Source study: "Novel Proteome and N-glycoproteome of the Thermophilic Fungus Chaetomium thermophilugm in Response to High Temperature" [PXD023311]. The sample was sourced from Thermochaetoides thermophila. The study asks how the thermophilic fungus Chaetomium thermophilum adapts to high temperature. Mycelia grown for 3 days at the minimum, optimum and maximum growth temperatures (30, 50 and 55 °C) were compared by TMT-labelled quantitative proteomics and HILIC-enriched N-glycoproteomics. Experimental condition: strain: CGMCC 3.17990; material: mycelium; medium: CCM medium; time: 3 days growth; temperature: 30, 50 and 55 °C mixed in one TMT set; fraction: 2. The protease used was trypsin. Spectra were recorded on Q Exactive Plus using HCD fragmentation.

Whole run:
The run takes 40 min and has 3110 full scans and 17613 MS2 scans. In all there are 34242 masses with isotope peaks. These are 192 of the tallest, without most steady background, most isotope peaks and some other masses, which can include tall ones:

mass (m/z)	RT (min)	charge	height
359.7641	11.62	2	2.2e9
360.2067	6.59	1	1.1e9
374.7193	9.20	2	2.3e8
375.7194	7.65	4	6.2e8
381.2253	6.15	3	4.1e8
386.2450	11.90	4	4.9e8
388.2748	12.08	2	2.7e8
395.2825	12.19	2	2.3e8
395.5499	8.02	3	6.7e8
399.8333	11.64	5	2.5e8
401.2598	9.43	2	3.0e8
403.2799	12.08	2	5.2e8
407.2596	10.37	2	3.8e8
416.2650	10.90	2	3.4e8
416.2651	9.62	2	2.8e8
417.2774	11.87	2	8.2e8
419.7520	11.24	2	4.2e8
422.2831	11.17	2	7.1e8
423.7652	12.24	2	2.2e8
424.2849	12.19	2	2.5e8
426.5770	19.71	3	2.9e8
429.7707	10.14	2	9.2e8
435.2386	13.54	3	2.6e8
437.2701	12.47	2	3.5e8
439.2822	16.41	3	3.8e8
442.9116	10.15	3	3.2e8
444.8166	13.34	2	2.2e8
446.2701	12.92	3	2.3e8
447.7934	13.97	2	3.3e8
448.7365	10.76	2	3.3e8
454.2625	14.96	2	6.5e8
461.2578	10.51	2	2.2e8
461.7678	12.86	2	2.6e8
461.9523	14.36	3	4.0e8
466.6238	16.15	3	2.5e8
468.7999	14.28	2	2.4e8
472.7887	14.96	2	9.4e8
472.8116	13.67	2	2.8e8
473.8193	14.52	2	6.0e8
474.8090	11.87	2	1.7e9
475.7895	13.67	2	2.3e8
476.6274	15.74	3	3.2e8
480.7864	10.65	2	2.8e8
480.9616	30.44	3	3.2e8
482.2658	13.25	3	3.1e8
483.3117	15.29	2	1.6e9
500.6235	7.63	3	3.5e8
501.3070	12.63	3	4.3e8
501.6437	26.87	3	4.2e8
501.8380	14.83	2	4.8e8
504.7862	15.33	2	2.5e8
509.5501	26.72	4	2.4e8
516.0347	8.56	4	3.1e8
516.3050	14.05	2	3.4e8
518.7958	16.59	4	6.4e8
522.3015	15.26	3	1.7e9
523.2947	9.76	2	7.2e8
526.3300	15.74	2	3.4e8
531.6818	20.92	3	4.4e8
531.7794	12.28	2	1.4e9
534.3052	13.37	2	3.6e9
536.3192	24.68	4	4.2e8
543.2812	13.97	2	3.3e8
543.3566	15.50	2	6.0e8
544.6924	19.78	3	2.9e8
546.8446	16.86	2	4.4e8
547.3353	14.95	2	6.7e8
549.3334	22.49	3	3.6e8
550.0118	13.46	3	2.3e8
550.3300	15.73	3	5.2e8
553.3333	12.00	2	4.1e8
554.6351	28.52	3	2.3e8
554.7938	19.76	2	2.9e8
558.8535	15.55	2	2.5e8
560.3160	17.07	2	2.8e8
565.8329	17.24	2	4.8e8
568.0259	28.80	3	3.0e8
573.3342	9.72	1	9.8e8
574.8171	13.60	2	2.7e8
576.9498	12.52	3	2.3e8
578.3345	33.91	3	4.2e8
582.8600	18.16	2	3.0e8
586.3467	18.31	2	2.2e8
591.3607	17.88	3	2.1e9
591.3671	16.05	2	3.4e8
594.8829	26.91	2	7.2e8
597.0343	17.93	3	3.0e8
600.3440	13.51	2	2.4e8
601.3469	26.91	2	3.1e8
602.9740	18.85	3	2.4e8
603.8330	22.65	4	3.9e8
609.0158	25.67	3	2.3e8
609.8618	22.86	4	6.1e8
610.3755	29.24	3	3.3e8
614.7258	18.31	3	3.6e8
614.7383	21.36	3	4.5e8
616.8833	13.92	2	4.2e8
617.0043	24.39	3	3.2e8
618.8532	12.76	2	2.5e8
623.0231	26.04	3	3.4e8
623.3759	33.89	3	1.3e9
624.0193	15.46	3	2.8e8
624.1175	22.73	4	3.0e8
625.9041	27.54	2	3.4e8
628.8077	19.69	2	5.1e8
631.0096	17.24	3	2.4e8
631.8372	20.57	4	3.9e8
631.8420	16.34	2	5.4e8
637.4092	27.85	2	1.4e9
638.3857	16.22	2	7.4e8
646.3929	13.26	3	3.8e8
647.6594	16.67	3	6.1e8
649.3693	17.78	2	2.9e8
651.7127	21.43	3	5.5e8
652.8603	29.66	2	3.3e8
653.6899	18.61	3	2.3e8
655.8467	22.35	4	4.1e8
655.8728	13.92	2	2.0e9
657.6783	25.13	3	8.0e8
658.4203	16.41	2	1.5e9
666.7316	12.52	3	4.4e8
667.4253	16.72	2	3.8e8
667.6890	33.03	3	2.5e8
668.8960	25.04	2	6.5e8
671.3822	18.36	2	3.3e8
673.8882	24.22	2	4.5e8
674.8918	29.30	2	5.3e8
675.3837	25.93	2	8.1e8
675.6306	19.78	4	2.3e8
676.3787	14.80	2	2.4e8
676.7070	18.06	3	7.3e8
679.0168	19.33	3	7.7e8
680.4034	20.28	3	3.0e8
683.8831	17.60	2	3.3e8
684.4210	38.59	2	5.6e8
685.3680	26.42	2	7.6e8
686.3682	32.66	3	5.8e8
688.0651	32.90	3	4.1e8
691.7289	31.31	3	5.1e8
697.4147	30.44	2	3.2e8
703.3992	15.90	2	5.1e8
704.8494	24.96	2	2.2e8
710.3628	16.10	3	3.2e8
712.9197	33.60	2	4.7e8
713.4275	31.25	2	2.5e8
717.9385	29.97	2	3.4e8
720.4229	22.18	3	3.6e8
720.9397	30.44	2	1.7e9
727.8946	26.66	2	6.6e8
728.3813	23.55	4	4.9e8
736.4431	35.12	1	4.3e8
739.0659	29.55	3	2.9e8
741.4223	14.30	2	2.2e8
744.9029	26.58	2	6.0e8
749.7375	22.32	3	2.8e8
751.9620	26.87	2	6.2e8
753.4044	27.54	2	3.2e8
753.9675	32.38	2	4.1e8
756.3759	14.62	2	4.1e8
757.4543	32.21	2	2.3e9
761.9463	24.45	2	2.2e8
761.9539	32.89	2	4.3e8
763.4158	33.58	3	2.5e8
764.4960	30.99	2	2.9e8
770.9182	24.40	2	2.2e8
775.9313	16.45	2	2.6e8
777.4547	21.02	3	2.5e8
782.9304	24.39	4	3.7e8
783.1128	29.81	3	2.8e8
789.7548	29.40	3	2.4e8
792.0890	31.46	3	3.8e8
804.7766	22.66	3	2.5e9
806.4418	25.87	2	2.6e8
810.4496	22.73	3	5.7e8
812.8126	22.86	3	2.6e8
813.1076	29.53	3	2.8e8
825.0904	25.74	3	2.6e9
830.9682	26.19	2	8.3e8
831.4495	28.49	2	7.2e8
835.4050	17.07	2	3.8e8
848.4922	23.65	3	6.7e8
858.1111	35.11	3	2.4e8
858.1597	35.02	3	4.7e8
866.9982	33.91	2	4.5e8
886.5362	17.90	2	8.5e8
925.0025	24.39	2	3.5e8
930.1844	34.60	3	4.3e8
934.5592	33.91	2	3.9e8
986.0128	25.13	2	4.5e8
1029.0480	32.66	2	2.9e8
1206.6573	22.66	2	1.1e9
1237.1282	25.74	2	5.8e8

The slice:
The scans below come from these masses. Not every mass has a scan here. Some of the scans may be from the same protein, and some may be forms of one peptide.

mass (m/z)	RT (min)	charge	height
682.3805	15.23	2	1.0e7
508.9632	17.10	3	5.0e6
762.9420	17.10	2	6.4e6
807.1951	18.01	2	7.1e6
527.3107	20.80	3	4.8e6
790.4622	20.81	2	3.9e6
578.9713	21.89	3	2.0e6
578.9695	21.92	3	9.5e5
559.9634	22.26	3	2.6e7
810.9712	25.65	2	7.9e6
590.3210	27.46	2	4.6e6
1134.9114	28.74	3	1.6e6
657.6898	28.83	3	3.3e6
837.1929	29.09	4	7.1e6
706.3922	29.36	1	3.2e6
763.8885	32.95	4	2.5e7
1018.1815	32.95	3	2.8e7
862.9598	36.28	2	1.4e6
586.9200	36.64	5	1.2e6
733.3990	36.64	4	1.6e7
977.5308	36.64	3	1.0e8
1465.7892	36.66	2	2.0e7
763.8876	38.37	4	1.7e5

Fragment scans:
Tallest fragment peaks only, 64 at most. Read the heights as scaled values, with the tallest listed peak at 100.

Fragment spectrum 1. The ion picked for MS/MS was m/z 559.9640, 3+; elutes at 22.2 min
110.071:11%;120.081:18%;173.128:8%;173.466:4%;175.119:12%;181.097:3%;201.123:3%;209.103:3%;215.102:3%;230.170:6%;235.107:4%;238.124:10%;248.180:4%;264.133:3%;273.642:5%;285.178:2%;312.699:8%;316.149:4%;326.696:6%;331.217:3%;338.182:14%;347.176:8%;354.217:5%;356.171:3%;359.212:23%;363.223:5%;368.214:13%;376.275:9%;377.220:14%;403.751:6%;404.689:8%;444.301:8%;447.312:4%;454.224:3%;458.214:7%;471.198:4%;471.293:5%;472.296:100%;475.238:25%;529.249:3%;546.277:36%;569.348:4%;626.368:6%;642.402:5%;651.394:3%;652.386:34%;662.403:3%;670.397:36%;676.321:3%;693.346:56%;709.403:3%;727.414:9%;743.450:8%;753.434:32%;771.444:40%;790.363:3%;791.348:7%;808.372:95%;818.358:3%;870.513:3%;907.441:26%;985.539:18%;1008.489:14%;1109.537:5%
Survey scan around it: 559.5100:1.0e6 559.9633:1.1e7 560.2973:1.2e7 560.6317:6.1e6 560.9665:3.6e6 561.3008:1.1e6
Best hit: [TMT6plex]-ELPTTVDFAHYR
Est. probability: 99%
Other contenders: nothing close
Protein: ATP synthase subunit d, mitochondrial (CTHT_0014470, G0S1Q8, Chaetomium thermophilum)
Peak labels: y1 at 175.119 | y2 at 338.182 | y3 at 475.238 | y3^2 at 238.124 | y4 at 546.277 | y4^2 at 273.642 | y5 at 693.346 | y5^2 at 347.176 | y6 at 808.372 | y6^2 at 404.689 | y7 at 907.441 | y7^2 at 454.224 | y8 at 1008.489 | y9 at 1109.537 | b1 at 359.212 | b2 at 472.296 | b3 at 569.348 | b4 at 670.397 | b5 at 771.444 | b6 at 870.513 | b7 at 985.539 | y3-NH3 at 458.214 | y4-NH3 at 529.249 | y5-NH3 at 676.321 | y6-H2O at 790.363 | y6-NH3 at 791.348 | b4-H2O at 652.386 | b5-H2O at 753.434 | a1 at 331.217 | a2 at 444.301 | a4 at 642.402 | a5 at 743.450 | int. TV-CO at 173.128 | int. TV at 201.123 | int. AH at 209.103 | int. VD at 215.102 | int. TVD at 316.149 | int. FAH at 356.171 | int. DFAH at 471.198 | immonium H at 110.071 | immonium F at 120.081 | cleaved tag at 230.170

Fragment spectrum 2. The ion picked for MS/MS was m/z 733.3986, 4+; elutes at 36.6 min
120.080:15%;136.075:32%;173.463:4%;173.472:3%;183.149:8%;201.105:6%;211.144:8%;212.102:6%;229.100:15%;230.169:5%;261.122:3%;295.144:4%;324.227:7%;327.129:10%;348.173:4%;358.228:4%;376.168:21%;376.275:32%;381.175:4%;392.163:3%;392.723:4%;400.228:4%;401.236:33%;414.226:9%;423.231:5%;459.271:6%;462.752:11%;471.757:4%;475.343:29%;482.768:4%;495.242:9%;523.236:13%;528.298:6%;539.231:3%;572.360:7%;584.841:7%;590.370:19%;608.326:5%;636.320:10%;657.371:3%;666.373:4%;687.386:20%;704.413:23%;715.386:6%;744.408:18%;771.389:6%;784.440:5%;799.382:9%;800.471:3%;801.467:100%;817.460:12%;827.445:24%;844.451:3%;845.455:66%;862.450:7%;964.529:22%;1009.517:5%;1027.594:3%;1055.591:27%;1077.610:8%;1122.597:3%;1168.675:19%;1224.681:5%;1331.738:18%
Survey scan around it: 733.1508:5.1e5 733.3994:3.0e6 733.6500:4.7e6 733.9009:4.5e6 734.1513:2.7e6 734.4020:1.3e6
Best hit: [TMT6plex]-QTLDGTPILYPMFFLYPNDVK[TMT6plex]
Est. probability: 99%
Other contenders: nothing close
Protein: Probable alpha/beta-glucosidase agdC (CTHT_0050770, G0SD45, Chaetomium thermophilum)
Peak labels: y1 at 376.275 | y2 at 475.343 | y3 at 590.370 | y4 at 704.413 | y5 at 801.467 | y5^2 at 401.236 | y6 at 964.529 | y6^2 at 482.768 | y7 at 1077.610 | y8 at 1224.681 | y17^2 at 1122.597 | b1 at 358.228 | b2 at 459.271 | b3 at 572.360 | b4 at 687.386 | b5 at 744.408 | b6 at 845.455 | b8 at 1055.591 | b9 at 1168.675 | b10 at 1331.738 | y5-NH3 at 784.440 | y5-NH3^2 at 392.723 | b6-H2O at 827.445 | a6 at 817.460 | a8 at 1027.594 | int. PI-CO at 183.149 | int. PM-CO at 201.105 | int. PI at 211.144 | int. PN at 212.102 | int. PM at 229.100 | int. YP at 261.122 | int. FF at 295.144 | int. PIL at 324.227 | int. PND at 327.129 | int. PMF at 376.168 | int. YPM at 392.163 | int. PMFF at 523.236 | int. YPMF at 539.231 | int. PMFFL at 636.320 | int. PILYPM at 715.386 | int. PMFFLY at 799.382 | immonium F at 120.080 | immonium Y at 136.075 | cleaved tag at 230.169

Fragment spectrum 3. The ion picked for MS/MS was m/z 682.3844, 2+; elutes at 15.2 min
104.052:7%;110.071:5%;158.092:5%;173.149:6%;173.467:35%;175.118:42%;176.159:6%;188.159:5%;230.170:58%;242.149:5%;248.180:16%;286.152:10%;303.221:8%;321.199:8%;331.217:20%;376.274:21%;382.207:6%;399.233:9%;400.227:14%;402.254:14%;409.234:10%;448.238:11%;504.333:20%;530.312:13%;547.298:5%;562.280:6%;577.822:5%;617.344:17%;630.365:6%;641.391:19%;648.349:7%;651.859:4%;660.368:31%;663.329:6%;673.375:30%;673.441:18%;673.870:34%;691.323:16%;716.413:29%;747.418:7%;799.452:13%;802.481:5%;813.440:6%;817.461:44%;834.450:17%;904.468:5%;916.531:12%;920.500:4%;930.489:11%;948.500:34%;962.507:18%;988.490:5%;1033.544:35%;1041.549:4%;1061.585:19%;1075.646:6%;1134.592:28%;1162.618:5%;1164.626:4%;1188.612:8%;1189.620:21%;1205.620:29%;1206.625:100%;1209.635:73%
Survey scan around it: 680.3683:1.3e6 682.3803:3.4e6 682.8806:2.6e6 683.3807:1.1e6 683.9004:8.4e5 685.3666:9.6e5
Best hit: [TMT6plex]-TAQSVTMLQR
Est. probability: 90%
Other contenders: nothing close
Protein: Monooxygenase-like protein (CTHT_0073970, G0SHZ9, Chaetomium thermophilum)
Peak labels: y1 at 175.118 | y4 at 547.298 | y5 at 648.349 | y6 at 747.418 | y7 at 834.450 | y8 at 962.507 | y9 at 1033.544 | b1 at 331.217 | b2 at 402.254 | b3 at 530.312 | b4 at 617.344 | b5 at 716.413 | b6 at 817.461 | b7 at 948.500 | b8 at 1061.585 | y1-NH3 at 158.092 | y2-NH3 at 286.152 | y3-NH3 at 399.233 | b6-H2O at 799.452 | b7-H2O at 930.489 | a1 at 303.221 | a7 at 920.500 | precursor-H2O^2 at 673.375 | precursor-NH3^2 at 673.870 | int. LQ at 242.149 | immonium M at 104.052 | cleaved tag at 230.170

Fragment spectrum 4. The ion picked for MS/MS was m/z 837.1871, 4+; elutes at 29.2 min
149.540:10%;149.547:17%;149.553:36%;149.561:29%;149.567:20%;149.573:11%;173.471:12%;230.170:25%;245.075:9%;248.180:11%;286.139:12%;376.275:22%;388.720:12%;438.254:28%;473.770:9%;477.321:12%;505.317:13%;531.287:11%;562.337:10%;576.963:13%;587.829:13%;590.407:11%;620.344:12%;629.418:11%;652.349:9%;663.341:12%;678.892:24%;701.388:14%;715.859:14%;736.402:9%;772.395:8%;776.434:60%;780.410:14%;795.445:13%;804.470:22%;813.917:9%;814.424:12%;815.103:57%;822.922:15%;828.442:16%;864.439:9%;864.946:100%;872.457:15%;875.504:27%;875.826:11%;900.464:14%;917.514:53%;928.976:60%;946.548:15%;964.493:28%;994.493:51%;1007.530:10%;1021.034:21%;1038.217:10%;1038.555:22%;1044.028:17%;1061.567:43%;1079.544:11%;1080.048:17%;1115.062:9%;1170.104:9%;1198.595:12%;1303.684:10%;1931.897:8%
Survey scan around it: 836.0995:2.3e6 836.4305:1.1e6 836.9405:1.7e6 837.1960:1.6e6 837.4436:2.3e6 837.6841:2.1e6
Best hit: [TMT6plex]-NIEEARPFEDLTVDEVAAAEPSIDEK[TMT6plex]
Est. probability: 90%
Other contenders: nothing close
Protein: ATP synthase subunit d, mitochondrial (CTHT_0014470, G0S1Q8, Chaetomium thermophilum)
Peak labels: y1 at 376.275 | y2 at 505.317 | y3 at 620.344 | y6 at 917.514 | b10^2 at 715.859 | b11^2 at 772.395 | b12^2 at 822.922 | b13^2 at 872.457 | b15^2 at 994.493 | b16^2 at 1044.028 | b17^2 at 1079.544 | b18^2 at 1115.062 | b12-H2O^2 at 813.917 | cleaved tag at 230.170 | b12-H2O^2 13C at 814.424 | b17^2 13C at 1080.048

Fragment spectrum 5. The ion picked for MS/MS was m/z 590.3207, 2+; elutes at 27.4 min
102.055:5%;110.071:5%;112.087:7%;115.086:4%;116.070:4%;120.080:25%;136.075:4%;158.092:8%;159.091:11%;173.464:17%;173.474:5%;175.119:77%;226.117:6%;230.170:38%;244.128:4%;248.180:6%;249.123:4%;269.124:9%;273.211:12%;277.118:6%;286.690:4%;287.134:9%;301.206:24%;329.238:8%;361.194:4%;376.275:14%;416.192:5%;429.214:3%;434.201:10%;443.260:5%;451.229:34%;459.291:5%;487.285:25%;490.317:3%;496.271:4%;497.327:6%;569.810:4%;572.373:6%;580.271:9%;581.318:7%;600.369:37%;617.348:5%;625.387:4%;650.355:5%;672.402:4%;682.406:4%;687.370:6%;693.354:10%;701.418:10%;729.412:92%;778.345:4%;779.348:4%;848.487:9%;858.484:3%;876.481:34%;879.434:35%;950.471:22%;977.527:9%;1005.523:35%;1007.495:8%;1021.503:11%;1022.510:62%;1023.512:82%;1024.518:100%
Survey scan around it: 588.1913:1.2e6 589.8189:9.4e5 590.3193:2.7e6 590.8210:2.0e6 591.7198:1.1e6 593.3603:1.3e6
Best hit: [TMT6plex]-AWLEFER
Est. probability: 99%
Other contenders: nothing close
Protein: Pre-mRNA splicing protein (CTHT_0010060, G0S0H7, Chaetomium thermophilum)
Peak labels: y1 at 175.119 | y3 at 451.229 | y4 at 580.271 | y5 at 693.354 | y6 at 879.434 | b1 at 301.206 | b2 at 487.285 | b3 at 600.369 | b4 at 729.412 | b5 at 876.481 | b6 at 1005.523 | y1-NH3 at 158.092 | y2-NH3 at 287.134 | y3-NH3 at 434.201 | a1 at 273.211 | a2 at 459.291 | a3 at 572.373 | a4 at 701.418 | a5 at 848.487 | a6 at 977.527 | precursor-H2O^2 at 581.318 | int. EF-CO at 249.123 | int. EF at 277.118 | int. WLE at 429.214 | immonium E at 102.055 | immonium R-NH3 at 112.087 | immonium F at 120.080 | immonium W at 159.091 | cleaved tag at 230.170

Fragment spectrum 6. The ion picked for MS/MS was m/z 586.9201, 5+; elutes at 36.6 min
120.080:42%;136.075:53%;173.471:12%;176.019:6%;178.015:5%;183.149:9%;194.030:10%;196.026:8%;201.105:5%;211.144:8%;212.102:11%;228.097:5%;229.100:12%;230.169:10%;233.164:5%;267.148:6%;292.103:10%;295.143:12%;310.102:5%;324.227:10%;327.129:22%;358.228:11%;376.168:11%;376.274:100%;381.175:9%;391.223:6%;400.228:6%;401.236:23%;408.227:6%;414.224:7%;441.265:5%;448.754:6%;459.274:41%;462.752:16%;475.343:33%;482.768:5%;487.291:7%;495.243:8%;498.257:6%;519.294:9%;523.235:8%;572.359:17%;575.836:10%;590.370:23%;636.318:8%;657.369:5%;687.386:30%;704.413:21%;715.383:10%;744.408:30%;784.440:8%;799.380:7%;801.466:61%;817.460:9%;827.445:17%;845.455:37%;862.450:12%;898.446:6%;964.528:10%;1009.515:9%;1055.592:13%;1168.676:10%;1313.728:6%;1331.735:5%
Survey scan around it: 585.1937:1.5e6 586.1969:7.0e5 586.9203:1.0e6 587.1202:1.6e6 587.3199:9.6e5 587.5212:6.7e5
The same neutral mass as scan 2, at another charge and at about the same time. The peaks in common include that scan's y1, y2, y3, y4, y5, y5^2, y6 and y6^2.
Best hit: [TMT6plex]-QTLDGTPILYPMFFLYPNDVK[TMT6plex]
Est. probability: 99%
Other contenders: nothing close
Protein: Probable alpha/beta-glucosidase agdC (CTHT_0050770, G0SD45, Chaetomium thermophilum)
Peak labels: y1 at 376.274 | y2 at 475.343 | y3 at 590.370 | y4 at 704.413 | y5 at 801.466 | y5^2 at 401.236 | y6 at 964.528 | y6^2 at 482.768 | b1 at 358.228 | b2 at 459.274 | b3 at 572.359 | b4 at 687.386 | b5 at 744.408 | b6 at 845.455 | b8 at 1055.592 | b9 at 1168.676 | b10 at 1331.735 | y5-NH3 at 784.440 | b2-H2O at 441.265 | b6-H2O at 827.445 | b10-H2O at 1313.728 | a6 at 817.460 | int. PI-CO at 183.149 | int. PM-CO at 201.105 | int. PI at 211.144 | int. PN at 212.102 | int. PM at 229.100 | int. FF-CO at 267.148 | int. FF at 295.143 | int. PIL at 324.227 | int. PND at 327.129 | int. PMF at 376.168 | int. FFL at 408.227 | int. PILY at 487.291 | int. PMFF at 523.235 | int. PMFFL at 636.318 | int. PILYPM at 715.383 | int. PMFFLY at 799.380 | immonium F at 120.080 | immonium Y at 136.075 | cleaved tag at 230.169

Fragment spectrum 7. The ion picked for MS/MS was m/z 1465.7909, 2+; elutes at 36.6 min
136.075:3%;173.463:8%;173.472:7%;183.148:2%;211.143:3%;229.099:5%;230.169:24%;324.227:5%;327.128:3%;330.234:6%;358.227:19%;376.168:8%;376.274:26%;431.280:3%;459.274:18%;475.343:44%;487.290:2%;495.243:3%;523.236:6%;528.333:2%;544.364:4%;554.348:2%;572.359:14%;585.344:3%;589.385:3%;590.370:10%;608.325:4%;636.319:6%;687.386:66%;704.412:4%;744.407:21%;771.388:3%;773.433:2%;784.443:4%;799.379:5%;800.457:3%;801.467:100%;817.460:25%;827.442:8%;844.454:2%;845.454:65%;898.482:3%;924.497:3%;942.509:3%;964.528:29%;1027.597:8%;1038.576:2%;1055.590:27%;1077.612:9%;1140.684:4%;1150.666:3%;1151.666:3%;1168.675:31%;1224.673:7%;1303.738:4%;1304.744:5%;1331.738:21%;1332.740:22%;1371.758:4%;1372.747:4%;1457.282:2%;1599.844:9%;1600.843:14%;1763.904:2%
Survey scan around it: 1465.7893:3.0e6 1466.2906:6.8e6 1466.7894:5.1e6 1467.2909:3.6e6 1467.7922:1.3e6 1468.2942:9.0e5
Same neutral mass as scan 2, at another charge and at about the same time. Recurring here: that scan's y1, y2, y3, y4, y5, y6, y7 and y8.
Best hit: [TMT6plex]-QTLDGTPILYPMFFLYPNDVK[TMT6plex]
Est. probability: 99%
Other contenders: nothing close
Protein: Probable alpha/beta-glucosidase agdC (CTHT_0050770, G0SD45, Chaetomium thermophilum)
Peak labels: y1 at 376.274 | y2 at 475.343 | y3 at 590.370 | y4 at 704.412 | y5 at 801.467 | y6 at 964.528 | y7 at 1077.612 | y8 at 1224.673 | y9 at 1371.758 | y11 at 1599.844 | b1 at 358.227 | b2 at 459.274 | b3 at 572.359 | b4 at 687.386 | b5 at 744.407 | b6 at 845.454 | b7 at 942.509 | b8 at 1055.590 | b9 at 1168.675 | b10 at 1331.738 | y5-NH3 at 784.443 | b3-H2O at 554.348 | b6-H2O at 827.442 | b7-H2O at 924.497 | b9-H2O at 1150.666 | a1 at 330.234 | a2 at 431.280 | a3 at 544.364 | a6 at 817.460 | a8 at 1027.597 | a9 at 1140.684 | a10 at 1303.738 | precursor-NH3^2 at 1457.282 | int. PI-CO at 183.148 | int. PI at 211.143 | int. PM at 229.099 | int. PIL at 324.227 | int. PND at 327.128 | int. PMF at 376.168 | int. PILY at 487.290 | int. PMFF at 523.236 | int. PMFFL at 636.319 | int. PMFFLY at 799.379 | immonium Y at 136.075 | cleaved tag at 230.169 | b9-H2O 13C at 1151.666 | a10 13C at 1304.744 | b10 13C at 1332.740 | y11 13C at 1600.843

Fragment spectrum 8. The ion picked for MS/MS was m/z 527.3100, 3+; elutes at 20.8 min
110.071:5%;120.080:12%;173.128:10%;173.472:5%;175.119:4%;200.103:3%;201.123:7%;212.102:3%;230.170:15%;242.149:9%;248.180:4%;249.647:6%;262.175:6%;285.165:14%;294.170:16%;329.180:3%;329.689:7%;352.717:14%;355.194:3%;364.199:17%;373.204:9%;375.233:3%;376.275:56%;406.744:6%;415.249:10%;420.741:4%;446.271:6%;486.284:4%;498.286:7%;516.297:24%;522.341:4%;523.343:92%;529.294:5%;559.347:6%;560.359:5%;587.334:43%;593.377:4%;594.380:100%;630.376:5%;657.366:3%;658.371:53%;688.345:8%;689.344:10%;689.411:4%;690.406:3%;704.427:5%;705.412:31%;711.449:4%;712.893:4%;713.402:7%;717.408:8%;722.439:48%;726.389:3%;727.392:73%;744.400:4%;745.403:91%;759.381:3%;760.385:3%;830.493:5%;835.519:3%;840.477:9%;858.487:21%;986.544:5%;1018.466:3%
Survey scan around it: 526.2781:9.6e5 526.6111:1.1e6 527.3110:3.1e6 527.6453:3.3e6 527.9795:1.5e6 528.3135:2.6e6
Best hit: [TMT6plex]-GQTAASLQAFK[TMT6plex]
Est. probability: 99%
Other contenders: nothing close
Protein: ATP synthase subunit d, mitochondrial (CTHT_0014470, G0S1Q8, Chaetomium thermophilum)
Peak labels: y1 at 376.275 | y2 at 523.343 | y2^2 at 262.175 | y3 at 594.380 | y4 at 722.439 | y5 at 835.519 | b2 at 415.249 | b3 at 516.297 | b4 at 587.334 | b5 at 658.371 | b6 at 745.403 | b7 at 858.487 | b8 at 986.544 | y4-H2O at 704.427 | y4-NH3 at 705.412 | b3-H2O at 498.286 | b6-H2O at 727.392 | b7-H2O at 840.477 | a5 at 630.376 | a6 at 717.408 | a7 at 830.493 | int. SL-CO at 173.128 | int. QA at 200.103 | int. SL at 201.123 | int. LQ at 242.149 | int. SLQ at 329.180 | immonium F at 120.080 | cleaved tag at 230.170
Probably mixed in: [TMT6plex]-GGAASDAEEIASLR (3+, m/z 525.94): y1 at 175.119 | y3 at 375.233 | y4 at 446.271 | b4 at 486.284 | b6 at 688.345 | b7 at 759.381

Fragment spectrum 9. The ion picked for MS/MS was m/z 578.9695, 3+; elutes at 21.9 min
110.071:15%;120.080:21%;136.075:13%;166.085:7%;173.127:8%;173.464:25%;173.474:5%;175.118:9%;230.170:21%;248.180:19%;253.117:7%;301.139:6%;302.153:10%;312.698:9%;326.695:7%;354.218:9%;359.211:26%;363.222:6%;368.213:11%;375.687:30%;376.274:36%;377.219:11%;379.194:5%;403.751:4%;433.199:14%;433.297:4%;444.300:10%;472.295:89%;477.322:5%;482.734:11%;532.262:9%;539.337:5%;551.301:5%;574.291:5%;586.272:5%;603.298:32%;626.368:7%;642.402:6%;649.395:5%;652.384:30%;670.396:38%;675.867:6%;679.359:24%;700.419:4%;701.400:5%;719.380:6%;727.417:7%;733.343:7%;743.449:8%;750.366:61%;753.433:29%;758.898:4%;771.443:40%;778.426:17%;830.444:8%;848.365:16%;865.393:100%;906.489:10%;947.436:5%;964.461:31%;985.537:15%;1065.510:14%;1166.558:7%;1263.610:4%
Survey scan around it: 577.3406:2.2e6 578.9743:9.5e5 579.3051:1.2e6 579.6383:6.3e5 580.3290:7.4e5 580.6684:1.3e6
Relative to scan 1, this peptide measures about 57.02 Da heavier. Shared peaks include scan 1's b1, b2, b4, b5, b7 and y1. Shifted by that mass, divided by the ion's charge: scan 1's y3 to 532.262, y4 to 603.298, y4^2 to 302.153, y5 to 750.366, y5^2 to 375.687.
Best hit: [TMT6plex]-ELPTTVDFAH[Carbamidomethyl]YR
Est. probability: 75%
Other contenders: nothing close
Protein: ATP synthase subunit d, mitochondrial (CTHT_0014470, G0S1Q8, Chaetomium thermophilum), if the peptide is right
Peak labels: y1 at 175.118 | y3 at 532.262 | y4 at 603.298 | y4^2 at 302.153 | y5 at 750.366 | y5^2 at 375.687 | y6 at 865.393 | y6^2 at 433.199 | y7 at 964.461 | y7^2 at 482.734 | y8 at 1065.510 | y9 at 1166.558 | y10 at 1263.610 | b1 at 359.211 | b2 at 472.295 | b4 at 670.396 | b5 at 771.443 | b7 at 985.537 | y4-NH3 at 586.272 | y5-NH3 at 733.343 | y6-NH3 at 848.365 | y7-NH3 at 947.436 | b4-H2O at 652.384 | b5-H2O at 753.433 | a2 at 444.300 | a4 at 642.402 | a5 at 743.449 | immonium H at 110.071 | immonium F at 120.080 | immonium Y at 136.075 | cleaved tag at 230.170

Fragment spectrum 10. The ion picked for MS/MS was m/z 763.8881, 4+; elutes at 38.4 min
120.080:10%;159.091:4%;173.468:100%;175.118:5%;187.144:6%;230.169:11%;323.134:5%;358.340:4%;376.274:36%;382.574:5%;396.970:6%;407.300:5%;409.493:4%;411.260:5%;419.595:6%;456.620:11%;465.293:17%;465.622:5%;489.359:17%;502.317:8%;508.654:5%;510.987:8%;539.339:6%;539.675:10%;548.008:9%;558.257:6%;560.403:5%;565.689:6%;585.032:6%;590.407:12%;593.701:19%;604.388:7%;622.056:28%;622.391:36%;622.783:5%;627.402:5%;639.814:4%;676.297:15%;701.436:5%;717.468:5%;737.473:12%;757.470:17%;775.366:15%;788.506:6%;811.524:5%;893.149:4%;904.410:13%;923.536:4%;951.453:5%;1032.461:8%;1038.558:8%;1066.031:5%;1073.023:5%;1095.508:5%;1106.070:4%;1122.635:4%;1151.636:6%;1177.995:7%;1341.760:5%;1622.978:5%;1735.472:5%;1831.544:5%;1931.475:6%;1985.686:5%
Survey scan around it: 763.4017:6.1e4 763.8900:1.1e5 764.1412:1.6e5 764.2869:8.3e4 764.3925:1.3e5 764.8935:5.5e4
Best hit: [TMT6plex]-DDSEVEQTEVQVNQALDGEFTIK[TMT6plex]
Est. probability: 99%
Other contenders: nothing close
Protein: Probable alpha/beta-glucosidase agdC (CTHT_0050770, G0SD45, Chaetomium thermophilum)
Peak labels: y1 at 376.274 | y2 at 489.359 | y3 at 590.407 | y4 at 737.473 | y6 at 923.536 | y7 at 1038.558 | y8 at 1151.636 | b4 at 676.297 | b5 at 775.366 | b6 at 904.410 | b7 at 1032.461 | immonium F at 120.080 | cleaved tag at 230.169

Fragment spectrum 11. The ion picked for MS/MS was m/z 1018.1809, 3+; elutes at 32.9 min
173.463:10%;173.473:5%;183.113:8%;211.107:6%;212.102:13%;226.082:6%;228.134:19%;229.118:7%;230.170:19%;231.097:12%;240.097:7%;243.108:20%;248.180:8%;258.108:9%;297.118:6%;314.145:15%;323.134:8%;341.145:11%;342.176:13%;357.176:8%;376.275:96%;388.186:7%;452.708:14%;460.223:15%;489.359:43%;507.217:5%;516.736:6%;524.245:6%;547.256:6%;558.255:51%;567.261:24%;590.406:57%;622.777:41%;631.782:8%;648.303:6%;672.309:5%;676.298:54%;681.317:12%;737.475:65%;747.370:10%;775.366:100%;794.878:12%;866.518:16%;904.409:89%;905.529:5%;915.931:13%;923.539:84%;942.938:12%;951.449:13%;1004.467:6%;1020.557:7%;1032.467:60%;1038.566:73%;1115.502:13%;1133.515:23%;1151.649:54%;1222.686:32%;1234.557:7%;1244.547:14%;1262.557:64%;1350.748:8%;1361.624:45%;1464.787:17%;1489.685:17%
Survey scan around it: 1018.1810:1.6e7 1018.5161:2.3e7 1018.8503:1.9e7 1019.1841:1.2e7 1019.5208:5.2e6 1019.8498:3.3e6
Same neutral mass as scan 10, at another charge, but 5 min earlier. The peaks in common include that scan's b7, y1, y2, y3, y4, y6, y7 and y8.
Best hit: [TMT6plex]-DDSEVEQTEVQVNQALDGEFTIK[TMT6plex]
Est. probability: 99%
Other contenders: nothing close
Protein: Probable alpha/beta-glucosidase agdC (CTHT_0050770, G0SD45, Chaetomium thermophilum)
Peak labels: y1 at 376.275 | y2 at 489.359 | y3 at 590.406 | y4 at 737.475 | y5 at 866.518 | y6 at 923.539 | y7 at 1038.566 | y8 at 1151.649 | y9 at 1222.686 | y10 at 1350.748 | y11 at 1464.787 | b2 at 460.223 | b3 at 547.256 | b4 at 676.298 | b5 at 775.366 | b6 at 904.409 | b7 at 1032.467 | b8 at 1133.515 | b9 at 1262.557 | b10 at 1361.624 | b11 at 1489.685 | y6-H2O at 905.529 | y7-H2O at 1020.557 | b8-H2O at 1115.502 | b9-H2O at 1244.547 | a4 at 648.303 | a5 at 747.370 | a7 at 1004.467 | a9 at 1234.557 | int. EV-H2O at 211.107 | int. VQ at 228.134 | int. EV at 229.118 | int. TE at 231.097 | int. EQ-H2O at 240.097 | int. NQ at 243.108 | int. EQ at 258.108 | int. NQA at 314.145 | int. QVN at 342.176 | int. VEQ at 357.176 | cleaved tag at 230.170

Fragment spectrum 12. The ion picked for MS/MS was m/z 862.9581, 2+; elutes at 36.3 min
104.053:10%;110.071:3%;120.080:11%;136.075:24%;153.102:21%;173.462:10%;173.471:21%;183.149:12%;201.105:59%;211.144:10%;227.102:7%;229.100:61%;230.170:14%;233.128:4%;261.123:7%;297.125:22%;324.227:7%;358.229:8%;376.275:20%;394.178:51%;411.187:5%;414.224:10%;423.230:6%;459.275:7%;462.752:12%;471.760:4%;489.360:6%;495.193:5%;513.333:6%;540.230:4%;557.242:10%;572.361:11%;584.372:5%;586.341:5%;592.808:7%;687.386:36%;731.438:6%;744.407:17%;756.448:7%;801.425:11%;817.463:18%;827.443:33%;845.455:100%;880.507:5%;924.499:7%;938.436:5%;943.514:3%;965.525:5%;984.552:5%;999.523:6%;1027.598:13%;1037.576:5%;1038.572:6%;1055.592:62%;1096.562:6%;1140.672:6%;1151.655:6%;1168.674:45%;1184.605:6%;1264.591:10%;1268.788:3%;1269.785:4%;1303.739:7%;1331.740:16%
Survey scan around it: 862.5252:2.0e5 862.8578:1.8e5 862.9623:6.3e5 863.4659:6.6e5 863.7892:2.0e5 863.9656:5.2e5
Against scan 6, the neutral mass is about 1205.66 Da lighter. Recurring here: that scan's b2, b3, b4, b5, b6, b8, b9 and b10.
Best hit: [TMT6plex]-QTLDGTPILYPMF
Est. probability: 99%
Other contenders: nothing close
Protein: Probable alpha/beta-glucosidase agdC (CTHT_0050770, G0SD45, Chaetomium thermophilum)
Peak labels: y2 at 297.125 | y3 at 394.178 | y4 at 557.242 | b1 at 358.229 | b2 at 459.275 | b3 at 572.361 | b4 at 687.386 | b5 at 744.407 | b6 at 845.455 | b8 at 1055.592 | b9 at 1168.674 | b10 at 1331.740 | b6-H2O at 827.443 | b7-H2O at 924.499 | b8-H2O at 1037.576 | b8-NH3 at 1038.572 | b9-NH3 at 1151.655 | a6 at 817.463 | a8 at 1027.598 | a9 at 1140.672 | a10 at 1303.739 | int. PI-CO at 183.149 | int. PM-CO at 201.105 | int. PI at 211.144 | int. PM at 229.100 | int. YP-CO at 233.128 | int. YP at 261.123 | int. PIL at 324.227 | immonium M at 104.053 | immonium F at 120.080 | immonium Y at 136.075 | cleaved tag at 230.170

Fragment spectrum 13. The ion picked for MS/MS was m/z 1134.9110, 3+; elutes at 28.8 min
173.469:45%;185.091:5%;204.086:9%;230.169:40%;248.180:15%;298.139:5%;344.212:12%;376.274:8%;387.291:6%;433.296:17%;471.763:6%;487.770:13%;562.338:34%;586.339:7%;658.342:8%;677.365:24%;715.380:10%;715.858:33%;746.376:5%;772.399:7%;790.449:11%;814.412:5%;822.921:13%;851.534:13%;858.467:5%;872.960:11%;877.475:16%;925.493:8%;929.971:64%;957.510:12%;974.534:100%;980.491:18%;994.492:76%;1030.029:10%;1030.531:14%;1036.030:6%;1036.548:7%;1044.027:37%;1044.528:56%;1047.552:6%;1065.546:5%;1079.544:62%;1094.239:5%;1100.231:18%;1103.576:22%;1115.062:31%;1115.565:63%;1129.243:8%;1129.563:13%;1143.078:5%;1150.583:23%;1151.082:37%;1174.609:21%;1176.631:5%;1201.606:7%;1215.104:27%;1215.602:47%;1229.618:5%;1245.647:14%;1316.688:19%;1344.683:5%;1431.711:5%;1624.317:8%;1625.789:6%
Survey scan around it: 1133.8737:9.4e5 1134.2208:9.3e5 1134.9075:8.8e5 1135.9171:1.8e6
Against scan 4, the neutral mass is about 56.99 Da heavier. Shared peaks include scan 4's b10^2, b11^2, b12^2, b15^2, b16^2, b17^2, b18^2 and y1.
Best hit: [TMT6plex]-NIEEARPFEDLTVDEVAAAEPSIDE[Carbamidomethyl]K[TMT6plex]
Est. probability: 90%
Other contenders: nothing close
Protein: ATP synthase subunit d, mitochondrial (CTHT_0014470, G0S1Q8, Chaetomium thermophilum)
Peak labels: y1 at 376.274 | y2 at 562.338 | y3 at 677.365 | y4 at 790.449 | y5 at 877.475 | y6 at 974.534 | y6^2 at 487.770 | y7 at 1103.576 | y8 at 1174.609 | y9 at 1245.647 | y10 at 1316.688 | y17^2 at 1044.528 | y22^2 at 1344.683 | b1 at 344.212 | b3 at 586.339 | b4 at 715.380 | b6^2 at 471.763 | b9^2 at 658.342 | b10^2 at 715.858 | b11^2 at 772.399 | b12^2 at 822.921 | b14^2 at 929.971 | b15^2 at 994.492 | b16^2 at 1044.027 | b17^2 at 1079.544 | b18^2 at 1115.062 | b19^2 at 1150.583 | b20^2 at 1215.104 | y6-NH3 at 957.510 | b6-NH3 at 925.493 | b12-NH3^2 at 814.412 | precursor-NH3^3 at 1129.243 | int. PS at 185.091 | int. AEP at 298.139 | cleaved tag at 230.169 | b18^2 13C at 1115.565 | b19^2 13C at 1151.082 | b20^2 13C at 1215.602

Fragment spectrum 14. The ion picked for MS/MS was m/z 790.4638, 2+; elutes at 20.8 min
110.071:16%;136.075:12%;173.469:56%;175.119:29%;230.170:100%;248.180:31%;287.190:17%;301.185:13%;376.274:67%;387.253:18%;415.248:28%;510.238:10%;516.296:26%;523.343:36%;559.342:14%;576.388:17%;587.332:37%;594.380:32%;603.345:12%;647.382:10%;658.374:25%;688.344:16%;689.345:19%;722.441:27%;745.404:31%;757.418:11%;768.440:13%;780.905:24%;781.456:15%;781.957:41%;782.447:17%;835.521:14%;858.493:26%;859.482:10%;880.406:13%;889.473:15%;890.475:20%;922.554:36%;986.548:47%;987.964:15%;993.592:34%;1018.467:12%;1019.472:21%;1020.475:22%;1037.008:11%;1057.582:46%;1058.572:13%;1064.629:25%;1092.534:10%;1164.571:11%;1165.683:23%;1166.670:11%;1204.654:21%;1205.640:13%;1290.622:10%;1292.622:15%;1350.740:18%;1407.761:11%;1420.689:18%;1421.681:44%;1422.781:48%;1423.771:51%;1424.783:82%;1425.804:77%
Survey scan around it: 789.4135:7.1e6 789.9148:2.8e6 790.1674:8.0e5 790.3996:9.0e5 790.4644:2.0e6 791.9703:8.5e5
Same neutral mass as scan 8, in a different charge state and at about the same time. Shared peaks include that scan's b6, b7, b8, y1, y2, y3, y4 and y5.
Best hit: [TMT6plex]-GQTAASLQAFK[TMT6plex]
Est. probability: 99%
Other contenders: nothing close
Protein: ATP synthase subunit d, mitochondrial (CTHT_0014470, G0S1Q8, Chaetomium thermophilum)
Peak labels: y1 at 376.274 | y2 at 523.343 | y3 at 594.380 | y4 at 722.441 | y5 at 835.521 | y6 at 922.554 | y7 at 993.592 | y8 at 1064.629 | y9 at 1165.683 | y10^2 at 647.382 | b1 at 287.190 | b2 at 415.248 | b3 at 516.296 | b4 at 587.332 | b5 at 658.374 | b6 at 745.404 | b7 at 858.493 | b8 at 986.548 | b9 at 1057.582 | b10 at 1204.654 | a2 at 387.253 | a4 at 559.342 | precursor-H2O^2 at 781.456 | precursor-NH3^2 at 781.957 | cleaved tag at 230.170

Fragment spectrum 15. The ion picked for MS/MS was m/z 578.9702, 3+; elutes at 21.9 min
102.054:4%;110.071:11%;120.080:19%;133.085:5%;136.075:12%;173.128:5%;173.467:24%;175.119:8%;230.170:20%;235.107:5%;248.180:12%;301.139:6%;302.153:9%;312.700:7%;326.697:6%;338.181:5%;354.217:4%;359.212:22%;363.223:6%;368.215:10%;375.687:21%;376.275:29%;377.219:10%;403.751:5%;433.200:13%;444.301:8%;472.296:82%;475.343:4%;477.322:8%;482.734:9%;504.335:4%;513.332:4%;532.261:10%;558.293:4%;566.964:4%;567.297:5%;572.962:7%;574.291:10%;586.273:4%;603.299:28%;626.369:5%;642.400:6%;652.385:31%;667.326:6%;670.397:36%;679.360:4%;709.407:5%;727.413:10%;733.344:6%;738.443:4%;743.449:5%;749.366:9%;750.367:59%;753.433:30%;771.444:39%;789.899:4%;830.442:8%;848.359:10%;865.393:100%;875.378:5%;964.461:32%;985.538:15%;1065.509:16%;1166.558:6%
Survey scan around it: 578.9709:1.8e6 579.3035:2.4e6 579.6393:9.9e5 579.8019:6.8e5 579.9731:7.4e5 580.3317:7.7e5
Relative to scan 1, the neutral mass is about 57.02 Da heavier. Shared peaks include scan 1's b1, b2, b4, b5, b7, y1 and y2. Shifted by that mass, divided by the ion's charge: scan 1's y3 to 532.261, y4 to 603.299, y4^2 to 302.153, y5 to 750.367, y5^2 to 375.687.
Best hit: [TMT6plex]-ELPTTVDFAH[Carbamidomethyl]YR
Est. probability: 90%
Other contenders: nothing close
Protein: ATP synthase subunit d, mitochondrial (CTHT_0014470, G0S1Q8, Chaetomium thermophilum)
Peak labels: y1 at 175.119 | y2 at 338.181 | y3 at 532.261 | y4 at 603.299 | y4^2 at 302.153 | y5 at 750.367 | y5^2 at 375.687 | y6 at 865.393 | y6^2 at 433.200 | y7 at 964.461 | y7^2 at 482.734 | y8 at 1065.509 | y9 at 1166.558 | b1 at 359.212 | b2 at 472.296 | b4 at 670.397 | b5 at 771.444 | b7 at 985.538 | y4-NH3 at 586.273 | y5-NH3 at 733.344 | y6-NH3 at 848.359 | b4-H2O at 652.385 | b5-H2O at 753.433 | a2 at 444.301 | a4 at 642.400 | a5 at 743.449 | precursor-H2O^3 at 572.962 | immonium E at 102.054 | immonium H at 110.071 | immonium F at 120.080 | immonium Y at 136.075 | cleaved tag at 230.170

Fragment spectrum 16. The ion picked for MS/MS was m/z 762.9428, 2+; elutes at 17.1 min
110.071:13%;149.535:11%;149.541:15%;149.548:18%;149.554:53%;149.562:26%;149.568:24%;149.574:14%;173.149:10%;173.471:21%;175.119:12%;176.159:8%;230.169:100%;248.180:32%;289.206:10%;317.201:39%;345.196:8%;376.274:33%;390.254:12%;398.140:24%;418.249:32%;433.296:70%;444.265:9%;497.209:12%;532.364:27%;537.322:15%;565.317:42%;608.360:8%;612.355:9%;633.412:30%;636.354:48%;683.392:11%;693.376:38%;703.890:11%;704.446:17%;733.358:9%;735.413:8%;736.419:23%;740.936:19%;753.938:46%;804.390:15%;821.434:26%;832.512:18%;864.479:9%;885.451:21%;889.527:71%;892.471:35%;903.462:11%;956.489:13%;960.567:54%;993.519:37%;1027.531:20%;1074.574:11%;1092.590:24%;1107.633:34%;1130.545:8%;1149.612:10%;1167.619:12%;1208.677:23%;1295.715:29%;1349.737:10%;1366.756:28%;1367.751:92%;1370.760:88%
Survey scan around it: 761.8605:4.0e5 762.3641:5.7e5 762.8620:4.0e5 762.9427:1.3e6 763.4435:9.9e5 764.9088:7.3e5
Best hit: [TMT6plex]-STFAGAGATVGK[TMT6plex]
Est. probability: 99%
Other contenders: nothing close
Protein: Probable alpha/beta-glucosidase agdC (CTHT_0050770, G0SD45, Chaetomium thermophilum)
Peak labels: y1 at 376.274 | y2 at 433.296 | y3 at 532.364 | y4 at 633.412 | y5 at 704.446 | y7 at 832.512 | y8 at 889.527 | y9 at 960.567 | y10 at 1107.633 | y11 at 1208.677 | b1 at 317.201 | b2 at 418.249 | b3 at 565.317 | b4 at 636.354 | b5 at 693.376 | b7 at 821.434 | b8 at 892.471 | b9 at 993.519 | b10 at 1092.590 | b11 at 1149.612 | b10-H2O at 1074.574 | a1 at 289.206 | a2 at 390.254 | a3 at 537.322 | a4 at 608.360 | a8 at 864.479 | precursor-H2O^2 at 753.938 | cleaved tag at 230.169

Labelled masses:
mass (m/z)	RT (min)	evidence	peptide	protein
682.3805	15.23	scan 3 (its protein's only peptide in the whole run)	[TMT6plex]-TAQSVTMLQR	Monooxygenase-like protein (G0SHZ9) (rests on one peptide)
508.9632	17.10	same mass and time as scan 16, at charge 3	[TMT6plex]-STFAGAGATVGK[TMT6plex]	Probable alpha/beta-glucosidase agdC (G0SD45)
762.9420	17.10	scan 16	[TMT6plex]-STFAGAGATVGK[TMT6plex]	Probable alpha/beta-glucosidase agdC (G0SD45)
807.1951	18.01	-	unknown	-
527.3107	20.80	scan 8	[TMT6plex]-GQTAASLQAFK[TMT6plex]	ATP synthase subunit d, mitochondrial (G0S1Q8)
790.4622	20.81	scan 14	[TMT6plex]-GQTAASLQAFK[TMT6plex]	ATP synthase subunit d, mitochondrial (G0S1Q8)
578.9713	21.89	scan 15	[TMT6plex]-ELPTTVDFAH[Carbamidomethyl]YR	ATP synthase subunit d, mitochondrial (G0S1Q8)
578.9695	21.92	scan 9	[TMT6plex]-ELPTTVDFAH[Carbamidomethyl]YR (uncertain)	ATP synthase subunit d, mitochondrial (G0S1Q8), if the peptide is right
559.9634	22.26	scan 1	[TMT6plex]-ELPTTVDFAHYR	ATP synthase subunit d, mitochondrial (G0S1Q8)
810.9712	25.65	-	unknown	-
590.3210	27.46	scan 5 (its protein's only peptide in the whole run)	[TMT6plex]-AWLEFER	Pre-mRNA splicing protein (G0S0H7) (rests on one peptide)
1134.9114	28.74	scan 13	[TMT6plex]-NIEEARPFEDLTVDEVAAAEPSIDE[Carbamidomethyl]K[TMT6plex]	ATP synthase subunit d, mitochondrial (G0S1Q8)
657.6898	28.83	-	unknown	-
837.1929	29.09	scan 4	[TMT6plex]-NIEEARPFEDLTVDEVAAAEPSIDEK[TMT6plex]	ATP synthase subunit d, mitochondrial (G0S1Q8)
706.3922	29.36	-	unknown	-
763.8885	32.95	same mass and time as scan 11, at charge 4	[TMT6plex]-DDSEVEQTEVQVNQALDGEFTIK[TMT6plex]	Probable alpha/beta-glucosidase agdC (G0SD45)
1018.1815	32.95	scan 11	[TMT6plex]-DDSEVEQTEVQVNQALDGEFTIK[TMT6plex]	Probable alpha/beta-glucosidase agdC (G0SD45)
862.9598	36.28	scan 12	[TMT6plex]-QTLDGTPILYPMF	Probable alpha/beta-glucosidase agdC (G0SD45)
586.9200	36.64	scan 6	[TMT6plex]-QTLDGTPILYPMFFLYPNDVK[TMT6plex]	Probable alpha/beta-glucosidase agdC (G0SD45)
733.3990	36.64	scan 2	[TMT6plex]-QTLDGTPILYPMFFLYPNDVK[TMT6plex]	Probable alpha/beta-glucosidase agdC (G0SD45)
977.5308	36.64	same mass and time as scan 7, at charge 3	[TMT6plex]-QTLDGTPILYPMFFLYPNDVK[TMT6plex]	Probable alpha/beta-glucosidase agdC (G0SD45)
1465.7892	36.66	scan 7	[TMT6plex]-QTLDGTPILYPMFFLYPNDVK[TMT6plex]	Probable alpha/beta-glucosidase agdC (G0SD45)
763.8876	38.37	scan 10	[TMT6plex]-DDSEVEQTEVQVNQALDGEFTIK[TMT6plex]	Probable alpha/beta-glucosidase agdC (G0SD45)

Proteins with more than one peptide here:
- Scans 1, 4, 8, 13, 14 and 15: 3 peptides of ATP synthase subunit d, mitochondrial (CTHT_0014470, G0S1Q8, Chaetomium thermophilum). These scans cover residues 23-33, 48-59 and 123-148 of its 173 residues. Scan 9 may belong here too.
- Scans 2, 6, 7, 10, 11, 12 and 16: 4 peptides of Probable alpha/beta-glucosidase agdC (CTHT_0050770, G0SD45, Chaetomium thermophilum). These scans cover residues 605-616, 721-741 and 899-921 of its 926 residues.